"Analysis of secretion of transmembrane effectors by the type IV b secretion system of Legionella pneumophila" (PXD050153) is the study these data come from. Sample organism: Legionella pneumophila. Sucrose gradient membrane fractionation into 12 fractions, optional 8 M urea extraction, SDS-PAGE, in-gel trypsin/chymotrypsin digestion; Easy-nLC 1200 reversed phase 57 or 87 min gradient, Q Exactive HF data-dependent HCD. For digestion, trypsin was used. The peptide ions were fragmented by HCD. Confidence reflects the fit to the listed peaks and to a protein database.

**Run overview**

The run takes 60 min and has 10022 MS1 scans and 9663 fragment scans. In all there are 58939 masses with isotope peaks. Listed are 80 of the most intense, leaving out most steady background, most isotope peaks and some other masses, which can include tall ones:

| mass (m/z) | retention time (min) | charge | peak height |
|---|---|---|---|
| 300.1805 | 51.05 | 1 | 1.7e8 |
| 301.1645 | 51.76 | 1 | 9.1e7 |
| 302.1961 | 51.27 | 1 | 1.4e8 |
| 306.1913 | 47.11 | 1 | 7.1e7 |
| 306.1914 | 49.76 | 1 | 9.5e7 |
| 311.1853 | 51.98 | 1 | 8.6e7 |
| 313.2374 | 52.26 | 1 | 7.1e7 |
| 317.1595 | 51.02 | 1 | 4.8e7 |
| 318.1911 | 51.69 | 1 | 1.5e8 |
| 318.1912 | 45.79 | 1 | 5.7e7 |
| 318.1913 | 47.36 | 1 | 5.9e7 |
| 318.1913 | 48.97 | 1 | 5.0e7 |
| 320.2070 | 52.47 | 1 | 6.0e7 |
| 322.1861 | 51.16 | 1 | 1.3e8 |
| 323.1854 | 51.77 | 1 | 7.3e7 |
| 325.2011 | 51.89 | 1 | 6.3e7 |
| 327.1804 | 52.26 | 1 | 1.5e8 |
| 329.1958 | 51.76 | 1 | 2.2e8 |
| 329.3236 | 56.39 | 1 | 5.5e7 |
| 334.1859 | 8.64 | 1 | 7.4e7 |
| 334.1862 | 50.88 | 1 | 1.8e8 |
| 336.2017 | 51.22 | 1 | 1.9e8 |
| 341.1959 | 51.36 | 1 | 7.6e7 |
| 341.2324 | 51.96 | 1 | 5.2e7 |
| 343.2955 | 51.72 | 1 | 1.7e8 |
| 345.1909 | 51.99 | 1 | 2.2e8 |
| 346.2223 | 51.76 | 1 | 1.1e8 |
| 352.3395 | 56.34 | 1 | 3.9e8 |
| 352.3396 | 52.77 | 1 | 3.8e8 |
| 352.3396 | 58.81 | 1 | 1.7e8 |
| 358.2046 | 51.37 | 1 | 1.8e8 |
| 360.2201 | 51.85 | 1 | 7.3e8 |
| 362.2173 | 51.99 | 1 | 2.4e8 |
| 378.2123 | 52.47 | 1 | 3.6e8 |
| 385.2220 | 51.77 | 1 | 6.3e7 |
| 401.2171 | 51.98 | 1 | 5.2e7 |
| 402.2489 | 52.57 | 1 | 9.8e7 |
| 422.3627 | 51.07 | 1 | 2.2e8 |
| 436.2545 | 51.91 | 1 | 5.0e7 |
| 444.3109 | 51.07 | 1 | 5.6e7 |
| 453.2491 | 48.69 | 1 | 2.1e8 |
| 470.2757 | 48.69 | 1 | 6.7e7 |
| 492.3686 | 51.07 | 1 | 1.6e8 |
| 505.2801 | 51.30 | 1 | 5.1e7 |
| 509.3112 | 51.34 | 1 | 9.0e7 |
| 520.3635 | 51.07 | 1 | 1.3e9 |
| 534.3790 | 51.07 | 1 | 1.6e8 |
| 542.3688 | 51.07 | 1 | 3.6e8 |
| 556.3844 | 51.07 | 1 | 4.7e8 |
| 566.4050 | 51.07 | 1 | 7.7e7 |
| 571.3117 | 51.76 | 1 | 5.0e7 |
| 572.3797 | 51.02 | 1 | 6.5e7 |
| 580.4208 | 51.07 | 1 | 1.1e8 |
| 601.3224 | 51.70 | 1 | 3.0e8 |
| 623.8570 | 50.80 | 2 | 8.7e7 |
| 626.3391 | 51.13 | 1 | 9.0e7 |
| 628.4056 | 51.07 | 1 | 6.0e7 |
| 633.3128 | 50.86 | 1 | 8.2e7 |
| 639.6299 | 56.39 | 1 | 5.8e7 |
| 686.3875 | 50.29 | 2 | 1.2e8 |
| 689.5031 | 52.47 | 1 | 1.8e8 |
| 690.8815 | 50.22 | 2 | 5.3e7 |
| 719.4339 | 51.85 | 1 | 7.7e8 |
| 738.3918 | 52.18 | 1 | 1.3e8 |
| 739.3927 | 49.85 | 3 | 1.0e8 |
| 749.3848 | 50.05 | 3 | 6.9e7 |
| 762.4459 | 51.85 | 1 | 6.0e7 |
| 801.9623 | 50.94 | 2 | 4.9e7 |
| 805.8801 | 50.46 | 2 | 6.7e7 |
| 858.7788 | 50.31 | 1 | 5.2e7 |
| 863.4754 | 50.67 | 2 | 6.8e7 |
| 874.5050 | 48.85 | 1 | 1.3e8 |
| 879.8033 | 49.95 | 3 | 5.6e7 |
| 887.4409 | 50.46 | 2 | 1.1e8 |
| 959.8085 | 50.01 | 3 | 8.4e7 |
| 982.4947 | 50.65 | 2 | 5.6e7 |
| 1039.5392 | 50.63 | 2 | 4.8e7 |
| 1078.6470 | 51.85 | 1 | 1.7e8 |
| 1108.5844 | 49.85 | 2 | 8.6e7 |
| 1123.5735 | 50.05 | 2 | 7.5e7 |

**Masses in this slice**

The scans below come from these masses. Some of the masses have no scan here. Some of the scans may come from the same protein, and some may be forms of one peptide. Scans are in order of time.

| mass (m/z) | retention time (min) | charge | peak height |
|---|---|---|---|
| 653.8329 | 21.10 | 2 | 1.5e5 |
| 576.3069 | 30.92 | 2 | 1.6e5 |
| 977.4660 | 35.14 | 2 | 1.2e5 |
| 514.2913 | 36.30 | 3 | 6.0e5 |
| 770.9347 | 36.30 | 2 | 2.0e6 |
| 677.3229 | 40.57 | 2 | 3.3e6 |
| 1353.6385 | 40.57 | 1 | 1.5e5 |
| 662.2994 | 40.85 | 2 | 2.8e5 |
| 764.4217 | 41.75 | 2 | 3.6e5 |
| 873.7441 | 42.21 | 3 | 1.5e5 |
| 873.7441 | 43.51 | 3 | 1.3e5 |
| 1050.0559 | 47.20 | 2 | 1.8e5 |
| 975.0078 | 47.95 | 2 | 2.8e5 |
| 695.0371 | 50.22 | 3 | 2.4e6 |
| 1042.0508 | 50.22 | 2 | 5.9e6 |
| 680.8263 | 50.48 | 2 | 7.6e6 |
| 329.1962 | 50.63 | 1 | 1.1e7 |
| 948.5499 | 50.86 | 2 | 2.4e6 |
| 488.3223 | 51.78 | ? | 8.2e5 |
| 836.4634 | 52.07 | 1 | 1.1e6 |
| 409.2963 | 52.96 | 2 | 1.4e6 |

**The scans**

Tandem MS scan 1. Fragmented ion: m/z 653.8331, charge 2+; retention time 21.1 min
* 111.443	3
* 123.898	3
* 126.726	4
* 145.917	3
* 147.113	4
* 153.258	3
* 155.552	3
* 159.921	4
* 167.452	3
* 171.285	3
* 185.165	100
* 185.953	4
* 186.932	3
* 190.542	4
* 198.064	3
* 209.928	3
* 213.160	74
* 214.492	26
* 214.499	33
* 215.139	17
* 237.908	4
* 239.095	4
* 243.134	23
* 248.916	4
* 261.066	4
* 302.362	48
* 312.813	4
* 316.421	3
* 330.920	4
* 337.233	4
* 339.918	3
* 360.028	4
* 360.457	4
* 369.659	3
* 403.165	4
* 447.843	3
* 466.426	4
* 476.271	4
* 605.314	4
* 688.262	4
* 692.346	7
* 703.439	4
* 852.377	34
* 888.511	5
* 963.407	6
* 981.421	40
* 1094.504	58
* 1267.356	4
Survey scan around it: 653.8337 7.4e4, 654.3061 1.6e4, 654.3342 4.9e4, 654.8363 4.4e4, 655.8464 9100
Putative peptide: LVIEC[Carbamidomethyl]SETVEK
Match probability: 0.99
Could also be: none found
Peak labels: 147.113: y1, 476.271: y4, 605.314: y5, 692.346: y6, 852.377: y7, 981.421: y8, 1094.504: y9, 213.160: b2, 963.407: y8-H2O, 185.165: a2, 215.139: internal IE-CO, 243.134: internal IE, 403.165: internal IEC[Carbamidomethyl]

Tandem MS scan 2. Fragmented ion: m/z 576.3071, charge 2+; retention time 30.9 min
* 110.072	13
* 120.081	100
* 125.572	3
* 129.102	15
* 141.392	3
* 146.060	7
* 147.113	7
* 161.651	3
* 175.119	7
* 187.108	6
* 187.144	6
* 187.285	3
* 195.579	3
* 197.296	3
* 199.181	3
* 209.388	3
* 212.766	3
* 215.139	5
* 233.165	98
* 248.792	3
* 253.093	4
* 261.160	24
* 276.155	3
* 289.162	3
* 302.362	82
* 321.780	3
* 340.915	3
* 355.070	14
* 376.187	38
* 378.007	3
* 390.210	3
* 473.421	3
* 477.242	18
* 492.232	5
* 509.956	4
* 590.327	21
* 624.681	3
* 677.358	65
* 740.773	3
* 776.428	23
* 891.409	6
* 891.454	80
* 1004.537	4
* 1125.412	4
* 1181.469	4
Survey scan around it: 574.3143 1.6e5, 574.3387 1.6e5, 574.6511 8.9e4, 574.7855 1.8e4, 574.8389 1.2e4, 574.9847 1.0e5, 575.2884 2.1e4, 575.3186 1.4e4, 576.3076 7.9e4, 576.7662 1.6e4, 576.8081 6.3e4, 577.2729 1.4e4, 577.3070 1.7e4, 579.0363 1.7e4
Putative peptide: FLDVSISTNR
Match probability: 0.99
Could also be: none found
Peak labels: 175.119: y1, 289.162: y2, 390.210: y3, 477.242: y4, 590.327: y5, 677.358: y6, 776.428: y7, 891.454: y8, 1004.537: y9, 261.160: b2, 376.187: b3, 233.165: a2, 187.108: internal VS, 120.081: imm F

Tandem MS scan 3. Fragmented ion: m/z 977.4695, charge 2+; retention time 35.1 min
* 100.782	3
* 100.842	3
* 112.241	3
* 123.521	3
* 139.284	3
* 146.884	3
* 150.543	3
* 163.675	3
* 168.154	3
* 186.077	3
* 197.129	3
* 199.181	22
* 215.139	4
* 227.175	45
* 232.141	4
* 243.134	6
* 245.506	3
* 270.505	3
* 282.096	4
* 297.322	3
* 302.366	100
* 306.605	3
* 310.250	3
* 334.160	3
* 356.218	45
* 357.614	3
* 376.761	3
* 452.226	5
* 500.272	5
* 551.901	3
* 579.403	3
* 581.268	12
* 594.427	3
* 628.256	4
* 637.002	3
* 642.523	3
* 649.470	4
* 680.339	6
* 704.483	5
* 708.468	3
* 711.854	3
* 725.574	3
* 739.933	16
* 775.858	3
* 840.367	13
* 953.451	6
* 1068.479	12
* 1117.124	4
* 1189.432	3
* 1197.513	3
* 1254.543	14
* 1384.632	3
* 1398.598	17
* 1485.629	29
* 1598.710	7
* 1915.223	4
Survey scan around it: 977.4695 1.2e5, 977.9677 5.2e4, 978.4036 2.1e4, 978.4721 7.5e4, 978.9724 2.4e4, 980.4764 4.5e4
Putative peptide: ILEISGSGEDIC[Carbamidomethyl]VEGYGR
Match probability: 0.99
Could also be: none found
Peak labels: 232.141: y2, 452.226: y4, 581.268: y5, 680.339: y6, 840.367: y7, 953.451: y8, 1068.479: y9, 1197.513: y10, 1254.543: y11, 1398.598: y13, 1485.629: y14, 1598.710: y15, 227.175: b2, 356.218: b3, 199.181: a2, 215.139: internal LE-CO, 243.134: internal LE

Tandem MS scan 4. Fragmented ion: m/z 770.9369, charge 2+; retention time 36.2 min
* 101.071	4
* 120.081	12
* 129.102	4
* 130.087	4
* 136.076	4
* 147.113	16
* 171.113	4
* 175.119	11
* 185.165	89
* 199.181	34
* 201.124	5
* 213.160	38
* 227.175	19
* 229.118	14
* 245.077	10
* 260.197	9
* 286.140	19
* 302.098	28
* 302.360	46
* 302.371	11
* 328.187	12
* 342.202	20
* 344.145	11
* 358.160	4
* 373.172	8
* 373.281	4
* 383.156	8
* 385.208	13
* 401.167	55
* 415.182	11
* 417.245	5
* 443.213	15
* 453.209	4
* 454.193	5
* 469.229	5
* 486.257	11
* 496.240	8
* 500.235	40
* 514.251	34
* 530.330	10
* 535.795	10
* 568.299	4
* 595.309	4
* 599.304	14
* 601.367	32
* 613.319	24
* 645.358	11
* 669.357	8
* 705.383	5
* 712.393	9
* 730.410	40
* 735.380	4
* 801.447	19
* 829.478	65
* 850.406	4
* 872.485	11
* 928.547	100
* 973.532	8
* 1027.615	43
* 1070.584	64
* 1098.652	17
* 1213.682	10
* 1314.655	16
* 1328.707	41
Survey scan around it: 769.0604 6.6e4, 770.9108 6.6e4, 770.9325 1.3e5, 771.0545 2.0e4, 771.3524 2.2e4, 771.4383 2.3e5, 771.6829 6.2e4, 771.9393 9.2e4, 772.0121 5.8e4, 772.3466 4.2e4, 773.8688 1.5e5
Putative peptide: VIDDAVVVEGGNLIK
Match probability: 0.99
Could also be: none found
Peak labels: 147.113: y1, 260.197: y2, 373.281: y3, 601.367: y6, 730.410: y7, 829.478: y8, 928.547: y9, 1027.615: y10, 1098.652: y11, 1213.682: y12, 1328.707: y13, 213.160: b2, 328.187: b3, 443.213: b4, 514.251: b5, 613.319: b6, 712.393: b7, 129.102: y1-H2O, 130.087: y1-NH3, 496.240: b5-H2O, 595.309: b6-H2O, 185.165: a2, 486.257: a5, 171.113: internal AV, 199.181: internal LI-CO, 201.124: internal ID-CO, 227.175: internal LI, 229.118: internal ID, 286.140: internal DAV, 302.098: internal DDA, 344.145: internal IDD, 385.208: internal DAVV, 401.167: internal DDAV, 415.182: internal IDDA

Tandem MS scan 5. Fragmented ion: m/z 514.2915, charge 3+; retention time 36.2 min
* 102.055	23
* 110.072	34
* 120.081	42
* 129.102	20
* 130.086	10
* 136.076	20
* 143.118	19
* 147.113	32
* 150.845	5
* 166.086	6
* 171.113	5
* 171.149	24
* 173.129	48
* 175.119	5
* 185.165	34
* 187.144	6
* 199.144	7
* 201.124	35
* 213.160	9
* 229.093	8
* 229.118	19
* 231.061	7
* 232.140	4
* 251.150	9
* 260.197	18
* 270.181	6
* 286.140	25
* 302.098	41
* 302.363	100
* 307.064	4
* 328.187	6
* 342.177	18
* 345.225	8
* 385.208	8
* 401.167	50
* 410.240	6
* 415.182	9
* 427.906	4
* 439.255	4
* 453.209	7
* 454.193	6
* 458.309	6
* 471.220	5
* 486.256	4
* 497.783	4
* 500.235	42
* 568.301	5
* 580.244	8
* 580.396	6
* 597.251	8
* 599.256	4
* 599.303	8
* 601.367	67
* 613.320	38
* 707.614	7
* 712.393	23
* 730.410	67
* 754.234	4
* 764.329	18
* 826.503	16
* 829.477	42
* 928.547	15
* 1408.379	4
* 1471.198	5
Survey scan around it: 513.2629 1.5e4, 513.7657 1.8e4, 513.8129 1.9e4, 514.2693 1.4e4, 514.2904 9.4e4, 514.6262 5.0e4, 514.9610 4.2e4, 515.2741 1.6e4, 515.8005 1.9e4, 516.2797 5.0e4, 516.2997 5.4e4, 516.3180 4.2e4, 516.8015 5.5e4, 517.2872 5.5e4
The same neutral mass as scan 4, at another charge and at about the same time. Shared peaks include scan 4's b6, b7, y1, y2, y6, y7, y8 and y9.
Putative peptide: VIDDAVVVEGGNLIK
Match probability: 0.99
Could also be: none found
Peak labels: 147.113: y1, 260.197: y2, 187.144: y3^2, 601.367: y6, 730.410: y7, 829.477: y8, 928.547: y9, 213.160: b2, 328.187: b3, 613.320: b6, 712.393: b7, 129.102: y1-H2O, 130.086: y1-NH3, 185.165: a2, 229.093: internal GGN, 270.181: internal AVV, 286.140: internal DAV, 302.098: internal DDA, 342.177: internal GGNL, 385.208: internal DAVV, 401.167: internal DDAV, 415.182: internal IDDA, 102.055: imm E

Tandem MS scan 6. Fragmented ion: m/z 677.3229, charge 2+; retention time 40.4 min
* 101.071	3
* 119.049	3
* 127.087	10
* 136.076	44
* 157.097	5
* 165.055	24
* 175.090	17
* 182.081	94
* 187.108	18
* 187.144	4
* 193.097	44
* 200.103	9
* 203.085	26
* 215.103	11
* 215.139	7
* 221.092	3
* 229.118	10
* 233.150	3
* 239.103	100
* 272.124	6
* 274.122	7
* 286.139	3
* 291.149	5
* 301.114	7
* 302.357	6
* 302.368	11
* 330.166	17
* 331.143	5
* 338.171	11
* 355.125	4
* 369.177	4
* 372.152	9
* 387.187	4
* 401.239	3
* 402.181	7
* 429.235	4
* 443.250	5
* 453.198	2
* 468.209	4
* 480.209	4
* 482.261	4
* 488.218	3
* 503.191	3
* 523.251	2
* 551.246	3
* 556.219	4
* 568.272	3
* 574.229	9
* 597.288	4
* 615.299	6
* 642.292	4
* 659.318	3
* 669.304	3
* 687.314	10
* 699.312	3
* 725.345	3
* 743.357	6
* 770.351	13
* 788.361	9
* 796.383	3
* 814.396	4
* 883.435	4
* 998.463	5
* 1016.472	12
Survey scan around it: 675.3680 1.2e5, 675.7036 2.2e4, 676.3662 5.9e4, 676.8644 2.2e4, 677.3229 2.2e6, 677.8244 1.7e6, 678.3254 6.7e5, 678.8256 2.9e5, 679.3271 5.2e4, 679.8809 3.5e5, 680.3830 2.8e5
Putative peptide: [Acetyl]-MVELNQVC[Carbamidomethyl]YR
Match probability: 0.85
Could also be: none found
Peak labels: 597.288: y4, 725.345: y5, 1016.472: b8, 998.463: b8-H2O, 101.071: imm Q, 136.076: imm Y

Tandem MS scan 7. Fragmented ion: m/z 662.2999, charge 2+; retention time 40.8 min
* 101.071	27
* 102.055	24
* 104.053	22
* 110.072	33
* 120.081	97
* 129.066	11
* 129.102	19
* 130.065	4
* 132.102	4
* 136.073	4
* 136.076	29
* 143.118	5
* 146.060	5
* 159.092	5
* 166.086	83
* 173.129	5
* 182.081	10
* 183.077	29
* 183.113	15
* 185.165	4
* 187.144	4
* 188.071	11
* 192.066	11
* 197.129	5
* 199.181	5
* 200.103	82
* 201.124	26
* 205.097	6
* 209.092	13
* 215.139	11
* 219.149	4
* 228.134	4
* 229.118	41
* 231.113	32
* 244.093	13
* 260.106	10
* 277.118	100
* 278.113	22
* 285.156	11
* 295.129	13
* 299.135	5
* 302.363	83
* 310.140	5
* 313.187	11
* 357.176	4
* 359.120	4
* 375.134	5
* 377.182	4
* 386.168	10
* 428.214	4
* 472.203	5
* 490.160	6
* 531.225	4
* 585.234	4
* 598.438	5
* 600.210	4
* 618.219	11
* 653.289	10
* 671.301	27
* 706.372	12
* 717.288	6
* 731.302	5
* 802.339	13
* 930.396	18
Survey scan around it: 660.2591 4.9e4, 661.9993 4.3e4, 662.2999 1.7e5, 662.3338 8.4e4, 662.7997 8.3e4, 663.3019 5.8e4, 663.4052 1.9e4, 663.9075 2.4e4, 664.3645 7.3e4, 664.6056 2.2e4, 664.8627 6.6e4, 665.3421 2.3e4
Putative peptide: AQIDAGDMQVEF
Match probability: 0.99
Could also be: none found
Peak labels: 166.086: y1, 295.129: y2, 200.103: b2, 313.187: b3, 428.214: b4, 671.301: b7, 802.339: b8, 930.396: b9, 277.118: y2-H2O, 183.077: b2-NH3, 129.066: internal AG, 201.124: internal ID-CO, 228.134: internal QV, 229.118: internal ID, 244.093: internal DAG, 260.106: internal MQ, 357.176: internal QID, 359.120: internal DAGD, 375.134: internal DMQ, 101.071: imm Q, 102.055: imm E, 104.053: imm M, 120.081: imm F

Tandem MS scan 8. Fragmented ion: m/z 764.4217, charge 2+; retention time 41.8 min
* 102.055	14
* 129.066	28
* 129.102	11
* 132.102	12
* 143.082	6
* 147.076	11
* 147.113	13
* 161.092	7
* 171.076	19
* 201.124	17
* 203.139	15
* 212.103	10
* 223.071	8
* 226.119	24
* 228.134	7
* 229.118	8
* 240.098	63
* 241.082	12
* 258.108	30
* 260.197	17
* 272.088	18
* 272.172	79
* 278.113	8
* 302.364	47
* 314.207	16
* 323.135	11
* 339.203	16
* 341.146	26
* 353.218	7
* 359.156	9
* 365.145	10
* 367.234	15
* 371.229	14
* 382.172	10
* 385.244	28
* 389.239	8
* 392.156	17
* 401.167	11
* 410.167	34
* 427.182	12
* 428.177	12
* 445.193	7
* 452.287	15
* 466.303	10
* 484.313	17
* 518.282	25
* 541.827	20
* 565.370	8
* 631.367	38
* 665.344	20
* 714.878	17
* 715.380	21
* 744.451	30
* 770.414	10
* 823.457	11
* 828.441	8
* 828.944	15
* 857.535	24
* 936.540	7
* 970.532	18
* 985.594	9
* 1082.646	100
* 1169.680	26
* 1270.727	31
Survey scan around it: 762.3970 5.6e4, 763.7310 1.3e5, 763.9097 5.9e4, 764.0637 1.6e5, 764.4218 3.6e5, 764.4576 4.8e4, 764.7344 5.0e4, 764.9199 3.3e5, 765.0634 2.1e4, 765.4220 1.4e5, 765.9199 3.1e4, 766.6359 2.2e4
Putative peptide: EQTSPQLIIEELK
Match probability: 0.99
Could also be: none found
Peak labels: 147.113: y1, 260.197: y2, 389.239: y3, 518.282: y4, 631.367: y5, 744.451: y6, 857.535: y7, 985.594: y8, 1082.646: y9, 541.827: y9^2, 1169.680: y10, 1270.727: y11, 258.108: b2, 359.156: b3, 129.102: y1-H2O, 371.229: y3-H2O, 240.098: b2-H2O, 241.082: b2-NH3, 341.146: b3-H2O, 428.177: b4-H2O, 102.055: a1, 226.119: internal PQ, 339.203: internal PQL, 452.287: internal PQLI, 565.370: internal PQLII

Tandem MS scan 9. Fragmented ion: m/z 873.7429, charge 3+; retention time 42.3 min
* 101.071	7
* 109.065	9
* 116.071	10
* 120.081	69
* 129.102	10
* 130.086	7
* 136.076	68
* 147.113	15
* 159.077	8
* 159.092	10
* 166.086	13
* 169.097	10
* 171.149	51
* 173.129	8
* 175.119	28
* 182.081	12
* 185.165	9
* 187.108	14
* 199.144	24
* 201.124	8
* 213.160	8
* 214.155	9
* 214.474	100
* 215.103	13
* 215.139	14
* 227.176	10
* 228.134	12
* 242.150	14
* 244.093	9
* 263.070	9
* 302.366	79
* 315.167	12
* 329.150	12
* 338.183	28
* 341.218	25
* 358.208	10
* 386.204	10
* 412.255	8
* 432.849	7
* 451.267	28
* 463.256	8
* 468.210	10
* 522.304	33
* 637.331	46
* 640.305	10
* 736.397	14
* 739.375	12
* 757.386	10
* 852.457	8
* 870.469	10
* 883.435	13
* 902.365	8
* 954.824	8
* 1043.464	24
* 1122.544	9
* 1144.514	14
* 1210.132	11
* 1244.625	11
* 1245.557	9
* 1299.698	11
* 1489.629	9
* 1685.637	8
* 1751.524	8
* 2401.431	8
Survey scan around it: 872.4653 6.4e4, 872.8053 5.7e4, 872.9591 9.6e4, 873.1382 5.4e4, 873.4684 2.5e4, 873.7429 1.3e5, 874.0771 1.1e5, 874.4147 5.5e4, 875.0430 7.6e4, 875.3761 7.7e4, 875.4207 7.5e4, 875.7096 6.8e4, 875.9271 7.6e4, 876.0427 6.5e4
Putative peptide: AGSGLGSGAVIIM[Oxidation]DETTC[Carbamidomethyl]M[Oxidation]VDALYR
Match probability: 0.99
Could also be: none found
Peak labels: 175.119: y1, 338.183: y2, 451.267: y3, 522.304: y4, 637.331: y5, 736.397: y6, 883.435: y7, 1043.464: y8, 1144.514: y9, 1245.557: y10, 1489.629: y12, 386.204: b5, 757.386: b10, 870.469: b11, 640.305: b9-H2O, 739.375: b10-H2O, 852.457: b11-H2O, 101.071: a2, 358.208: a5, 228.134: internal GLG, 315.167: internal GSGL, 341.218: internal GAVI, 136.076: imm Y

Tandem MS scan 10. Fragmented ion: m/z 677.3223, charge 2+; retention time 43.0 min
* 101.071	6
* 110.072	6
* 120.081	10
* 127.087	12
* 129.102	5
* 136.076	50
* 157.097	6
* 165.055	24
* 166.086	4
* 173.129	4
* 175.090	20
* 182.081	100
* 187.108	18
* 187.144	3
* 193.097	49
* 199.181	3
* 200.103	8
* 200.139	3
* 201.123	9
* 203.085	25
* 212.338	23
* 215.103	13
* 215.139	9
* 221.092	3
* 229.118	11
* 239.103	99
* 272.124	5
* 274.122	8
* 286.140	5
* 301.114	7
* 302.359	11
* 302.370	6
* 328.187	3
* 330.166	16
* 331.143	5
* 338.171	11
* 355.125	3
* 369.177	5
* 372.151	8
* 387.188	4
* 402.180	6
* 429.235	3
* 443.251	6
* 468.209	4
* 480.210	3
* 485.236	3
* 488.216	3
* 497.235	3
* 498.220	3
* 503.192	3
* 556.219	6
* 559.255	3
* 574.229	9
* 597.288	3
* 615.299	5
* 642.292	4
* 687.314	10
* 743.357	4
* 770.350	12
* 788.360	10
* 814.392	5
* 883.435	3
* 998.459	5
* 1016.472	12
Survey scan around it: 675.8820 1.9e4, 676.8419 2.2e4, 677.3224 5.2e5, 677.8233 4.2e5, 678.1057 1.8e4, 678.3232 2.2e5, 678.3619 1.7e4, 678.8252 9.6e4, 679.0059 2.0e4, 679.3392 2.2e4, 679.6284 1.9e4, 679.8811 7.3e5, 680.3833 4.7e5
Putative peptide: [Acetyl]-MVELNQVC[Carbamidomethyl]YR
Match probability: 0.85
Could also be: none found
Peak labels: 498.220: y3, 597.288: y4, 1016.472: b8, 497.235: b4-H2O, 998.459: b8-H2O, 101.071: imm Q, 136.076: imm Y

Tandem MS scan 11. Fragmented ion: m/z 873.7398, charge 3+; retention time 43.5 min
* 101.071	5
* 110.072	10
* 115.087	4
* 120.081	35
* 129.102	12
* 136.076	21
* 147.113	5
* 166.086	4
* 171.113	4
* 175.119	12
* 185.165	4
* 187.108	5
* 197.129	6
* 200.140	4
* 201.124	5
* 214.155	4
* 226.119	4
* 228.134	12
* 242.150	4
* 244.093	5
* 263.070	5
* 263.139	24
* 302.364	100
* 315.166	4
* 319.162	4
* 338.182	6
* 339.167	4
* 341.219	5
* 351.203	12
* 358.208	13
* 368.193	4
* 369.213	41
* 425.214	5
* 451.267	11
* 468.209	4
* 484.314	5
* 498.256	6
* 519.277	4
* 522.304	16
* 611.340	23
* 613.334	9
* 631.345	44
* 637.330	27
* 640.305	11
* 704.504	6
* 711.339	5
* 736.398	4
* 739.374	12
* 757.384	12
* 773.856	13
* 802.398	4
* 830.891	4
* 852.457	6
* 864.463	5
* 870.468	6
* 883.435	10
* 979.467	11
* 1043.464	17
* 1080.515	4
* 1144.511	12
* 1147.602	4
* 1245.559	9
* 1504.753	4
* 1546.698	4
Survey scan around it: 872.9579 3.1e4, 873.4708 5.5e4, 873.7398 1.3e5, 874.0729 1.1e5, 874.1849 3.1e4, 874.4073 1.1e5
The same precursor as scan 9. The peaks in common include scan 9's y3, y4, y5, y6, y7, y8, y9 and y10.
Putative peptide: AGSGLGSGAVIIM[Oxidation]DETTC[Carbamidomethyl]M[Oxidation]VDALYR
Match probability: 0.99
Could also be: none found
Peak labels: 175.119: y1, 338.182: y2, 451.267: y3, 522.304: y4, 637.330: y5, 736.398: y6, 883.435: y7, 1043.464: y8, 1144.511: y9, 1245.559: y10, 757.384: b10, 870.468: b11, 979.467: y8-CH4SO, 1080.515: y9-CH4SO, 368.193: b5-H2O, 425.214: b6-H2O, 640.305: b9-H2O, 739.374: b10-H2O, 852.457: b11-H2O, 101.071: a2, 228.134: internal GLG, 315.166: internal GSGL, 341.219: internal GAVI, 136.076: imm Y

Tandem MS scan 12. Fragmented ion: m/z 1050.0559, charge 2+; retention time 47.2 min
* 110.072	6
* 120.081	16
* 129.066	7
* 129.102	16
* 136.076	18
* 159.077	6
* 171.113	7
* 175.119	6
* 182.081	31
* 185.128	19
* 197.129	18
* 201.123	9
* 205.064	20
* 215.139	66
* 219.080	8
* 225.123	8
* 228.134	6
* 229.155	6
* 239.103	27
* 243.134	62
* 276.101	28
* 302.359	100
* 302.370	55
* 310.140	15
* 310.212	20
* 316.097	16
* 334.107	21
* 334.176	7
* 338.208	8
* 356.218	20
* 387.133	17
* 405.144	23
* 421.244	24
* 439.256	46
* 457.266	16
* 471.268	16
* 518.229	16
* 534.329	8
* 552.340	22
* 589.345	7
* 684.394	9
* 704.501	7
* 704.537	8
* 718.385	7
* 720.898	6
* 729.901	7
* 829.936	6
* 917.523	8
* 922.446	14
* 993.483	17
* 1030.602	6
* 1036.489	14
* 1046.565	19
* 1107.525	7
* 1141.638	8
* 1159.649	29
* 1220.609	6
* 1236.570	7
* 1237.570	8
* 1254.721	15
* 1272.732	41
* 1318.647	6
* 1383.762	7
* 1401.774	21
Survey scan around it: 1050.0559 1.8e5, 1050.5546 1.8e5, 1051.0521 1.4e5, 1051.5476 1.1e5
Putative peptide: EILTLNPHQLIEGM[Oxidation]AIAGY
Match probability: 0.90
Could also be: none found
Peak labels: 182.081: y1, 239.103: y2, 310.140: y3, 1318.647: y12, 243.134: b2, 356.218: b3, 457.266: b4, 684.394: b6, 1046.565: b9, 1159.649: b10, 1272.732: b11, 1401.774: b12, 729.901: b13^2, 225.123: b2-H2O, 338.208: b3-H2O, 439.256: b4-H2O, 552.340: b5-H2O, 1141.638: b10-H2O, 1254.721: b11-H2O, 1383.762: b12-H2O, 720.898: b13-H2O^2, 829.936: b15-H2O^2, 215.139: a2, 129.066: internal AG, 185.128: internal AI, 205.064: internal GM[Oxidation], 219.080: internal M[Oxidation]A, 228.134: internal LN, 276.101: internal GM[Oxidation]A, 316.097: internal EGM[Oxidation]-H2O, 334.107: internal EGM[Oxidation], 405.144: internal EGM[Oxidation]A, 589.345: internal PHQLI, 718.385: internal PHQLIE, 110.072: imm H, 136.076: imm Y

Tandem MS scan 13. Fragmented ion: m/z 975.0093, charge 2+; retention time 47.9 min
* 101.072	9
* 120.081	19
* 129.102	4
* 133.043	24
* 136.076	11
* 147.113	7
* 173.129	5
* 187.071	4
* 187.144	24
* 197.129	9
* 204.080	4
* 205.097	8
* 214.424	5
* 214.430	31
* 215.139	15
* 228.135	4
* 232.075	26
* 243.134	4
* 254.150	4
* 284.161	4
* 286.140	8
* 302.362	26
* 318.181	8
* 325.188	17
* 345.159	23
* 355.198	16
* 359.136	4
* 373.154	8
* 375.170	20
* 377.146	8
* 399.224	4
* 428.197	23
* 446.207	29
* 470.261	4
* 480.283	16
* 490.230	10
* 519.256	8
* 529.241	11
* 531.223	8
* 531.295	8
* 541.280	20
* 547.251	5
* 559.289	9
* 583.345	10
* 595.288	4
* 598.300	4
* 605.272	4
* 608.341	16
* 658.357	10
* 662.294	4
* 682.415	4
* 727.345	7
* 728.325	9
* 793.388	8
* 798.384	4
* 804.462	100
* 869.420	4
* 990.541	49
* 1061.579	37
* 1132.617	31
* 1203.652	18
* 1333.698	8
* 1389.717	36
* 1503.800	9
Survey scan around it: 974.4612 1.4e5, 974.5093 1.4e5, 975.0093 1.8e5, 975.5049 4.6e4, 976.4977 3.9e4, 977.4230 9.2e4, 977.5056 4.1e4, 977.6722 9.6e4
Putative peptide: TIC[Carbamidomethyl]ALGEAAAWPVQSFVK picked at isotope +1
Match probability: 0.99
Could also be: none found
Peak labels: 147.113: y1, 480.283: y4, 608.341: y5, 804.462: y7, 990.541: y8, 1061.579: y9, 531.295: y9^2, 1132.617: y10, 1203.652: y11, 1389.717: y13, 215.139: b2, 375.170: b3, 446.207: b4, 559.289: b5, 129.102: y1-H2O, 197.129: b2-H2O, 428.197: b4-H2O, 541.280: b5-H2O, 598.300: b6-H2O, 727.345: b7-H2O, 798.384: b8-H2O, 869.420: b9-H2O, 187.144: a2, 187.071: internal GE, 204.080: internal C[Carbamidomethyl]A-CO, 228.135: internal VQ, 232.075: internal C[Carbamidomethyl]A, 325.188: internal PVQ, 345.159: internal IC[Carbamidomethyl]A, 658.357: internal PVQSFV, 101.072: imm Q, 120.081: imm F, 133.043: imm C(cam)

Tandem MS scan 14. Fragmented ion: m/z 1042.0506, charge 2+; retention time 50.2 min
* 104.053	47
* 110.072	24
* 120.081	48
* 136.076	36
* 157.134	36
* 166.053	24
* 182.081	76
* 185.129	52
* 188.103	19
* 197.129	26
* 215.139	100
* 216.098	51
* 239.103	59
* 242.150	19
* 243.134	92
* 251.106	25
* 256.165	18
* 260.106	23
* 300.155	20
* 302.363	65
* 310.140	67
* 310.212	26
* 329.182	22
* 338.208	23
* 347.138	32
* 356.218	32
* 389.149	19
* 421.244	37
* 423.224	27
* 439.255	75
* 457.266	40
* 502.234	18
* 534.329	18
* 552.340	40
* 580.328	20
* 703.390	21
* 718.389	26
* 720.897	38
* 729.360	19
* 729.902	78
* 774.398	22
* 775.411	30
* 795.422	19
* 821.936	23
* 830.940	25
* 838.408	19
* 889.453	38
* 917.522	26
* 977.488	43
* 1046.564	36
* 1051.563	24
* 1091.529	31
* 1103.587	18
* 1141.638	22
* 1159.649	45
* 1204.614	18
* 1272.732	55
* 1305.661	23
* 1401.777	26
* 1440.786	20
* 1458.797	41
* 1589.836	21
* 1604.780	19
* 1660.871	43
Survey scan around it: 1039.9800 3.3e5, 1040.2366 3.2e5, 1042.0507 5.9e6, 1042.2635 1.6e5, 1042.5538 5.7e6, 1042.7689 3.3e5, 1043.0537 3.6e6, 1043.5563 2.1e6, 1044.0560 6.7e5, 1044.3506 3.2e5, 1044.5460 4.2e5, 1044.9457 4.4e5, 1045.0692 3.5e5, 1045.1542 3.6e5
Relative to scan 12, the neutral mass is about 16.01 Da lighter. Recurring here: that scan's b9, b10, b11, b12, b13^2, y1, y2 and y3.
Putative peptide: EILTLNPHQLIEGMAIAGY
Match probability: 0.99
Could also be: none found
Peak labels: 182.081: y1, 239.103: y2, 310.140: y3, 423.224: y4, 243.134: b2, 356.218: b3, 457.266: b4, 1046.564: b9, 1159.649: b10, 580.328: b10^2, 1272.732: b11, 1401.777: b12, 1458.797: b13, 729.902: b13^2, 1589.836: b14, 795.422: b14^2, 1660.871: b15, 830.940: b15^2, 338.208: b3-H2O, 439.255: b4-H2O, 552.340: b5-H2O, 1141.638: b10-H2O, 1440.786: b13-H2O, 720.897: b13-H2O^2, 821.936: b15-H2O^2, 215.139: a2, 157.134: internal AI-CO, 185.129: internal AI, 242.150: internal QL, 256.165: internal AIA, 260.106: internal GMA, 300.155: internal IEG, 329.182: internal TLN, 389.149: internal EGMA, 718.389: internal PHQLIE, 104.053: imm M, 110.072: imm H, 136.076: imm Y

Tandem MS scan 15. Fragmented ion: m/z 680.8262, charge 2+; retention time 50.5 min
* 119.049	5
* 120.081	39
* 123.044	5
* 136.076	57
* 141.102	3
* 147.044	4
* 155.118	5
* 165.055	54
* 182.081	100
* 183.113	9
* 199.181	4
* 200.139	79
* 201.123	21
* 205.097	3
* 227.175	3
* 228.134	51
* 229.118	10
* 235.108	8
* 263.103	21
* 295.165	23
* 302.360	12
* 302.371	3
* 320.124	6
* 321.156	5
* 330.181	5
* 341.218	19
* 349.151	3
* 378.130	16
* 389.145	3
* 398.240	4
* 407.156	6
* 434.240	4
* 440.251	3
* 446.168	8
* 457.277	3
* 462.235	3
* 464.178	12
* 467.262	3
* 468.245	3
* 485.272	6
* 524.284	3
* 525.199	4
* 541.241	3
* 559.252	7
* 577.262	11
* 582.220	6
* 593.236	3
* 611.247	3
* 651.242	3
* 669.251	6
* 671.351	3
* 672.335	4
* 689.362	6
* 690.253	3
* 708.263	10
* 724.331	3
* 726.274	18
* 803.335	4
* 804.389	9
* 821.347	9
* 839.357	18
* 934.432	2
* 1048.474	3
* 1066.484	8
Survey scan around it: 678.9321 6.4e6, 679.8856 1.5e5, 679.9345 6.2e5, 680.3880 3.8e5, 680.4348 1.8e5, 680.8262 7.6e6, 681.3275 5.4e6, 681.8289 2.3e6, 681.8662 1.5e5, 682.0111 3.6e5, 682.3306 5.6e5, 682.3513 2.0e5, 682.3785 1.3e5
Putative peptide: NILGSGFDFDLY
Match probability: 0.99
Could also be: none found
Peak labels: 182.081: y1, 295.165: y2, 228.134: b2, 341.218: b3, 398.240: b4, 485.272: b5, 689.362: b7, 804.389: b8, 1066.484: b10, 467.262: b5-H2O, 468.245: b5-NH3, 524.284: b6-H2O, 671.351: b7-H2O, 672.335: b7-NH3, 934.432: b9-NH3, 1048.474: b10-H2O, 200.139: a2, 457.277: a5, 199.181: internal IL-CO, 201.123: internal DL-CO, 205.097: internal GF, 227.175: internal IL, 229.118: internal DL, 235.108: internal FD-CO, 263.103: internal FD, 320.124: internal GFD, 349.151: internal GSGF, 378.130: internal DFD, 407.156: internal SGFD, 525.199: internal FDFD, 120.081: imm F, 136.076: imm Y

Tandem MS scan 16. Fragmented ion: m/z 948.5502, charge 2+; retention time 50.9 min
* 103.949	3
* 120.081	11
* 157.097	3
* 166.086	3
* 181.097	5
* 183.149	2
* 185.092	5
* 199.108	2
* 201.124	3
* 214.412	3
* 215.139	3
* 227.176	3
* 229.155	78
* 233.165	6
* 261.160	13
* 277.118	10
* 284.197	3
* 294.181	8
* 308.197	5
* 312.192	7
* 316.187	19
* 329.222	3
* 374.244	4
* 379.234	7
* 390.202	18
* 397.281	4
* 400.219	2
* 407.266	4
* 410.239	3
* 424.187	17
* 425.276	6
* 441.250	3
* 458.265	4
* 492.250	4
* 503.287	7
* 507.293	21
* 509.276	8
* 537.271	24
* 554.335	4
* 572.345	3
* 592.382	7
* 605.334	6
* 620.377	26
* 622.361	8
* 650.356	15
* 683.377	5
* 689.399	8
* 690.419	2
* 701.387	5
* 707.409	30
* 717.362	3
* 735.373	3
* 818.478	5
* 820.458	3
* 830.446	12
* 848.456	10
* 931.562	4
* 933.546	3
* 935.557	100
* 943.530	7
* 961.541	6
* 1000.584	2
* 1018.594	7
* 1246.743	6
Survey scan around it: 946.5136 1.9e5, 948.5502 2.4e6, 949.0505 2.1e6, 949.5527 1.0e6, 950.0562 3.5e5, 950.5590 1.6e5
Putative peptide: IFEFLPTIPPLAQISPL
Match probability: 0.99
Could also be: none found
Peak labels: 229.155: y2, 316.187: y3, 935.557: y9, 1246.743: y12, 261.160: b2, 390.202: b3, 537.271: b4, 650.356: b5, 848.456: b7, 961.541: b8, 830.446: b7-H2O, 943.530: b8-H2O, 233.165: a2, 509.276: a4, 622.361: a5, 820.458: a7, 933.546: a8, 157.097: internal SP-CO, 181.097: internal PT-H2O, 185.092: internal SP, 199.108: internal PT, 201.124: internal IS, 215.139: internal TI, 277.118: internal FE, 294.181: internal LPT-H2O, 308.197: internal IPP, 312.192: internal LPT, 379.234: internal PPLA, 400.219: internal AQIS, 410.239: internal PLAQ, 424.187: internal FEF, 425.276: internal LPTI, 507.293: internal PPLAQ, 620.377: internal PPLAQI, 120.081: imm F

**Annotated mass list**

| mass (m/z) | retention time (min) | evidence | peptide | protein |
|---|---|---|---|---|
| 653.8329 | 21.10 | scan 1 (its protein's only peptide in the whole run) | LVIEC[Carbamidomethyl]SETVEK | Pyruvate dehydrogenase E1 component subunit alpha (Q5ZV82) (rests on one peptide) |
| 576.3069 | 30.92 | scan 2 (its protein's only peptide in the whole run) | FLDVSISTNR | ybhS (rests on one peptide) |
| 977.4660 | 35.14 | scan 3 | ILEISGSGEDIC[Carbamidomethyl]VEGYGR | pilM |
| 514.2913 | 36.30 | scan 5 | VIDDAVVVEGGNLIK | rplX |
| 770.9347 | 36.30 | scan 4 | VIDDAVVVEGGNLIK | rplX |
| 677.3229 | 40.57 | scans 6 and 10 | [Acetyl]-MVELNQVC[Carbamidomethyl]YR | nuoF |
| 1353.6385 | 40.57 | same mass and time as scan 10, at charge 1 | [Acetyl]-MVELNQVC[Carbamidomethyl]YR | nuoF |
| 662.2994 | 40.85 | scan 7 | AQIDAGDMQVEF | rplC |
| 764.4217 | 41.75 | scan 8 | EQTSPQLIIEELK | nuoF |
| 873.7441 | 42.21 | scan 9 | AGSGLGSGAVIIM[Oxidation]DETTC[Carbamidomethyl]M[Oxidation]VDALYR | nuoF |
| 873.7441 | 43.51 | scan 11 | AGSGLGSGAVIIM[Oxidation]DETTC[Carbamidomethyl]M[Oxidation]VDALYR | nuoF |
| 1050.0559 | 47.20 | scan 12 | EILTLNPHQLIEGM[Oxidation]AIAGY | nuoF |
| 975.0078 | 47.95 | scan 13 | TIC[Carbamidomethyl]ALGEAAAWPVQSFVK picked at isotope +1 | nuoF |
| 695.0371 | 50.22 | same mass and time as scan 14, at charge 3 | EILTLNPHQLIEGMAIAGY | nuoF |
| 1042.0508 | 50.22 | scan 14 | EILTLNPHQLIEGMAIAGY | nuoF |
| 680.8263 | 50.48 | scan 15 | NILGSGFDFDLY | nuoF |
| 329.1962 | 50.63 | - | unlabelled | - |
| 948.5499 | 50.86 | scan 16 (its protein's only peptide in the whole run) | IFEFLPTIPPLAQISPL | lag-1 (rests on one peptide) |
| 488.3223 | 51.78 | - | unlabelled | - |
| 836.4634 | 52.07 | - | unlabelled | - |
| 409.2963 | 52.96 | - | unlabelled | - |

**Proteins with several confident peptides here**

- Scans 6, 8, 9, 10, 11, 12, 13, 14 and 15: 6 peptides of NADH-quinone oxidoreductase subunit F (nuoF, A0AAN5PGK9). These scans cover residues 4-13, 41-53, 100-118, 156-167, 314-338 and 392-409 of its 428 residues.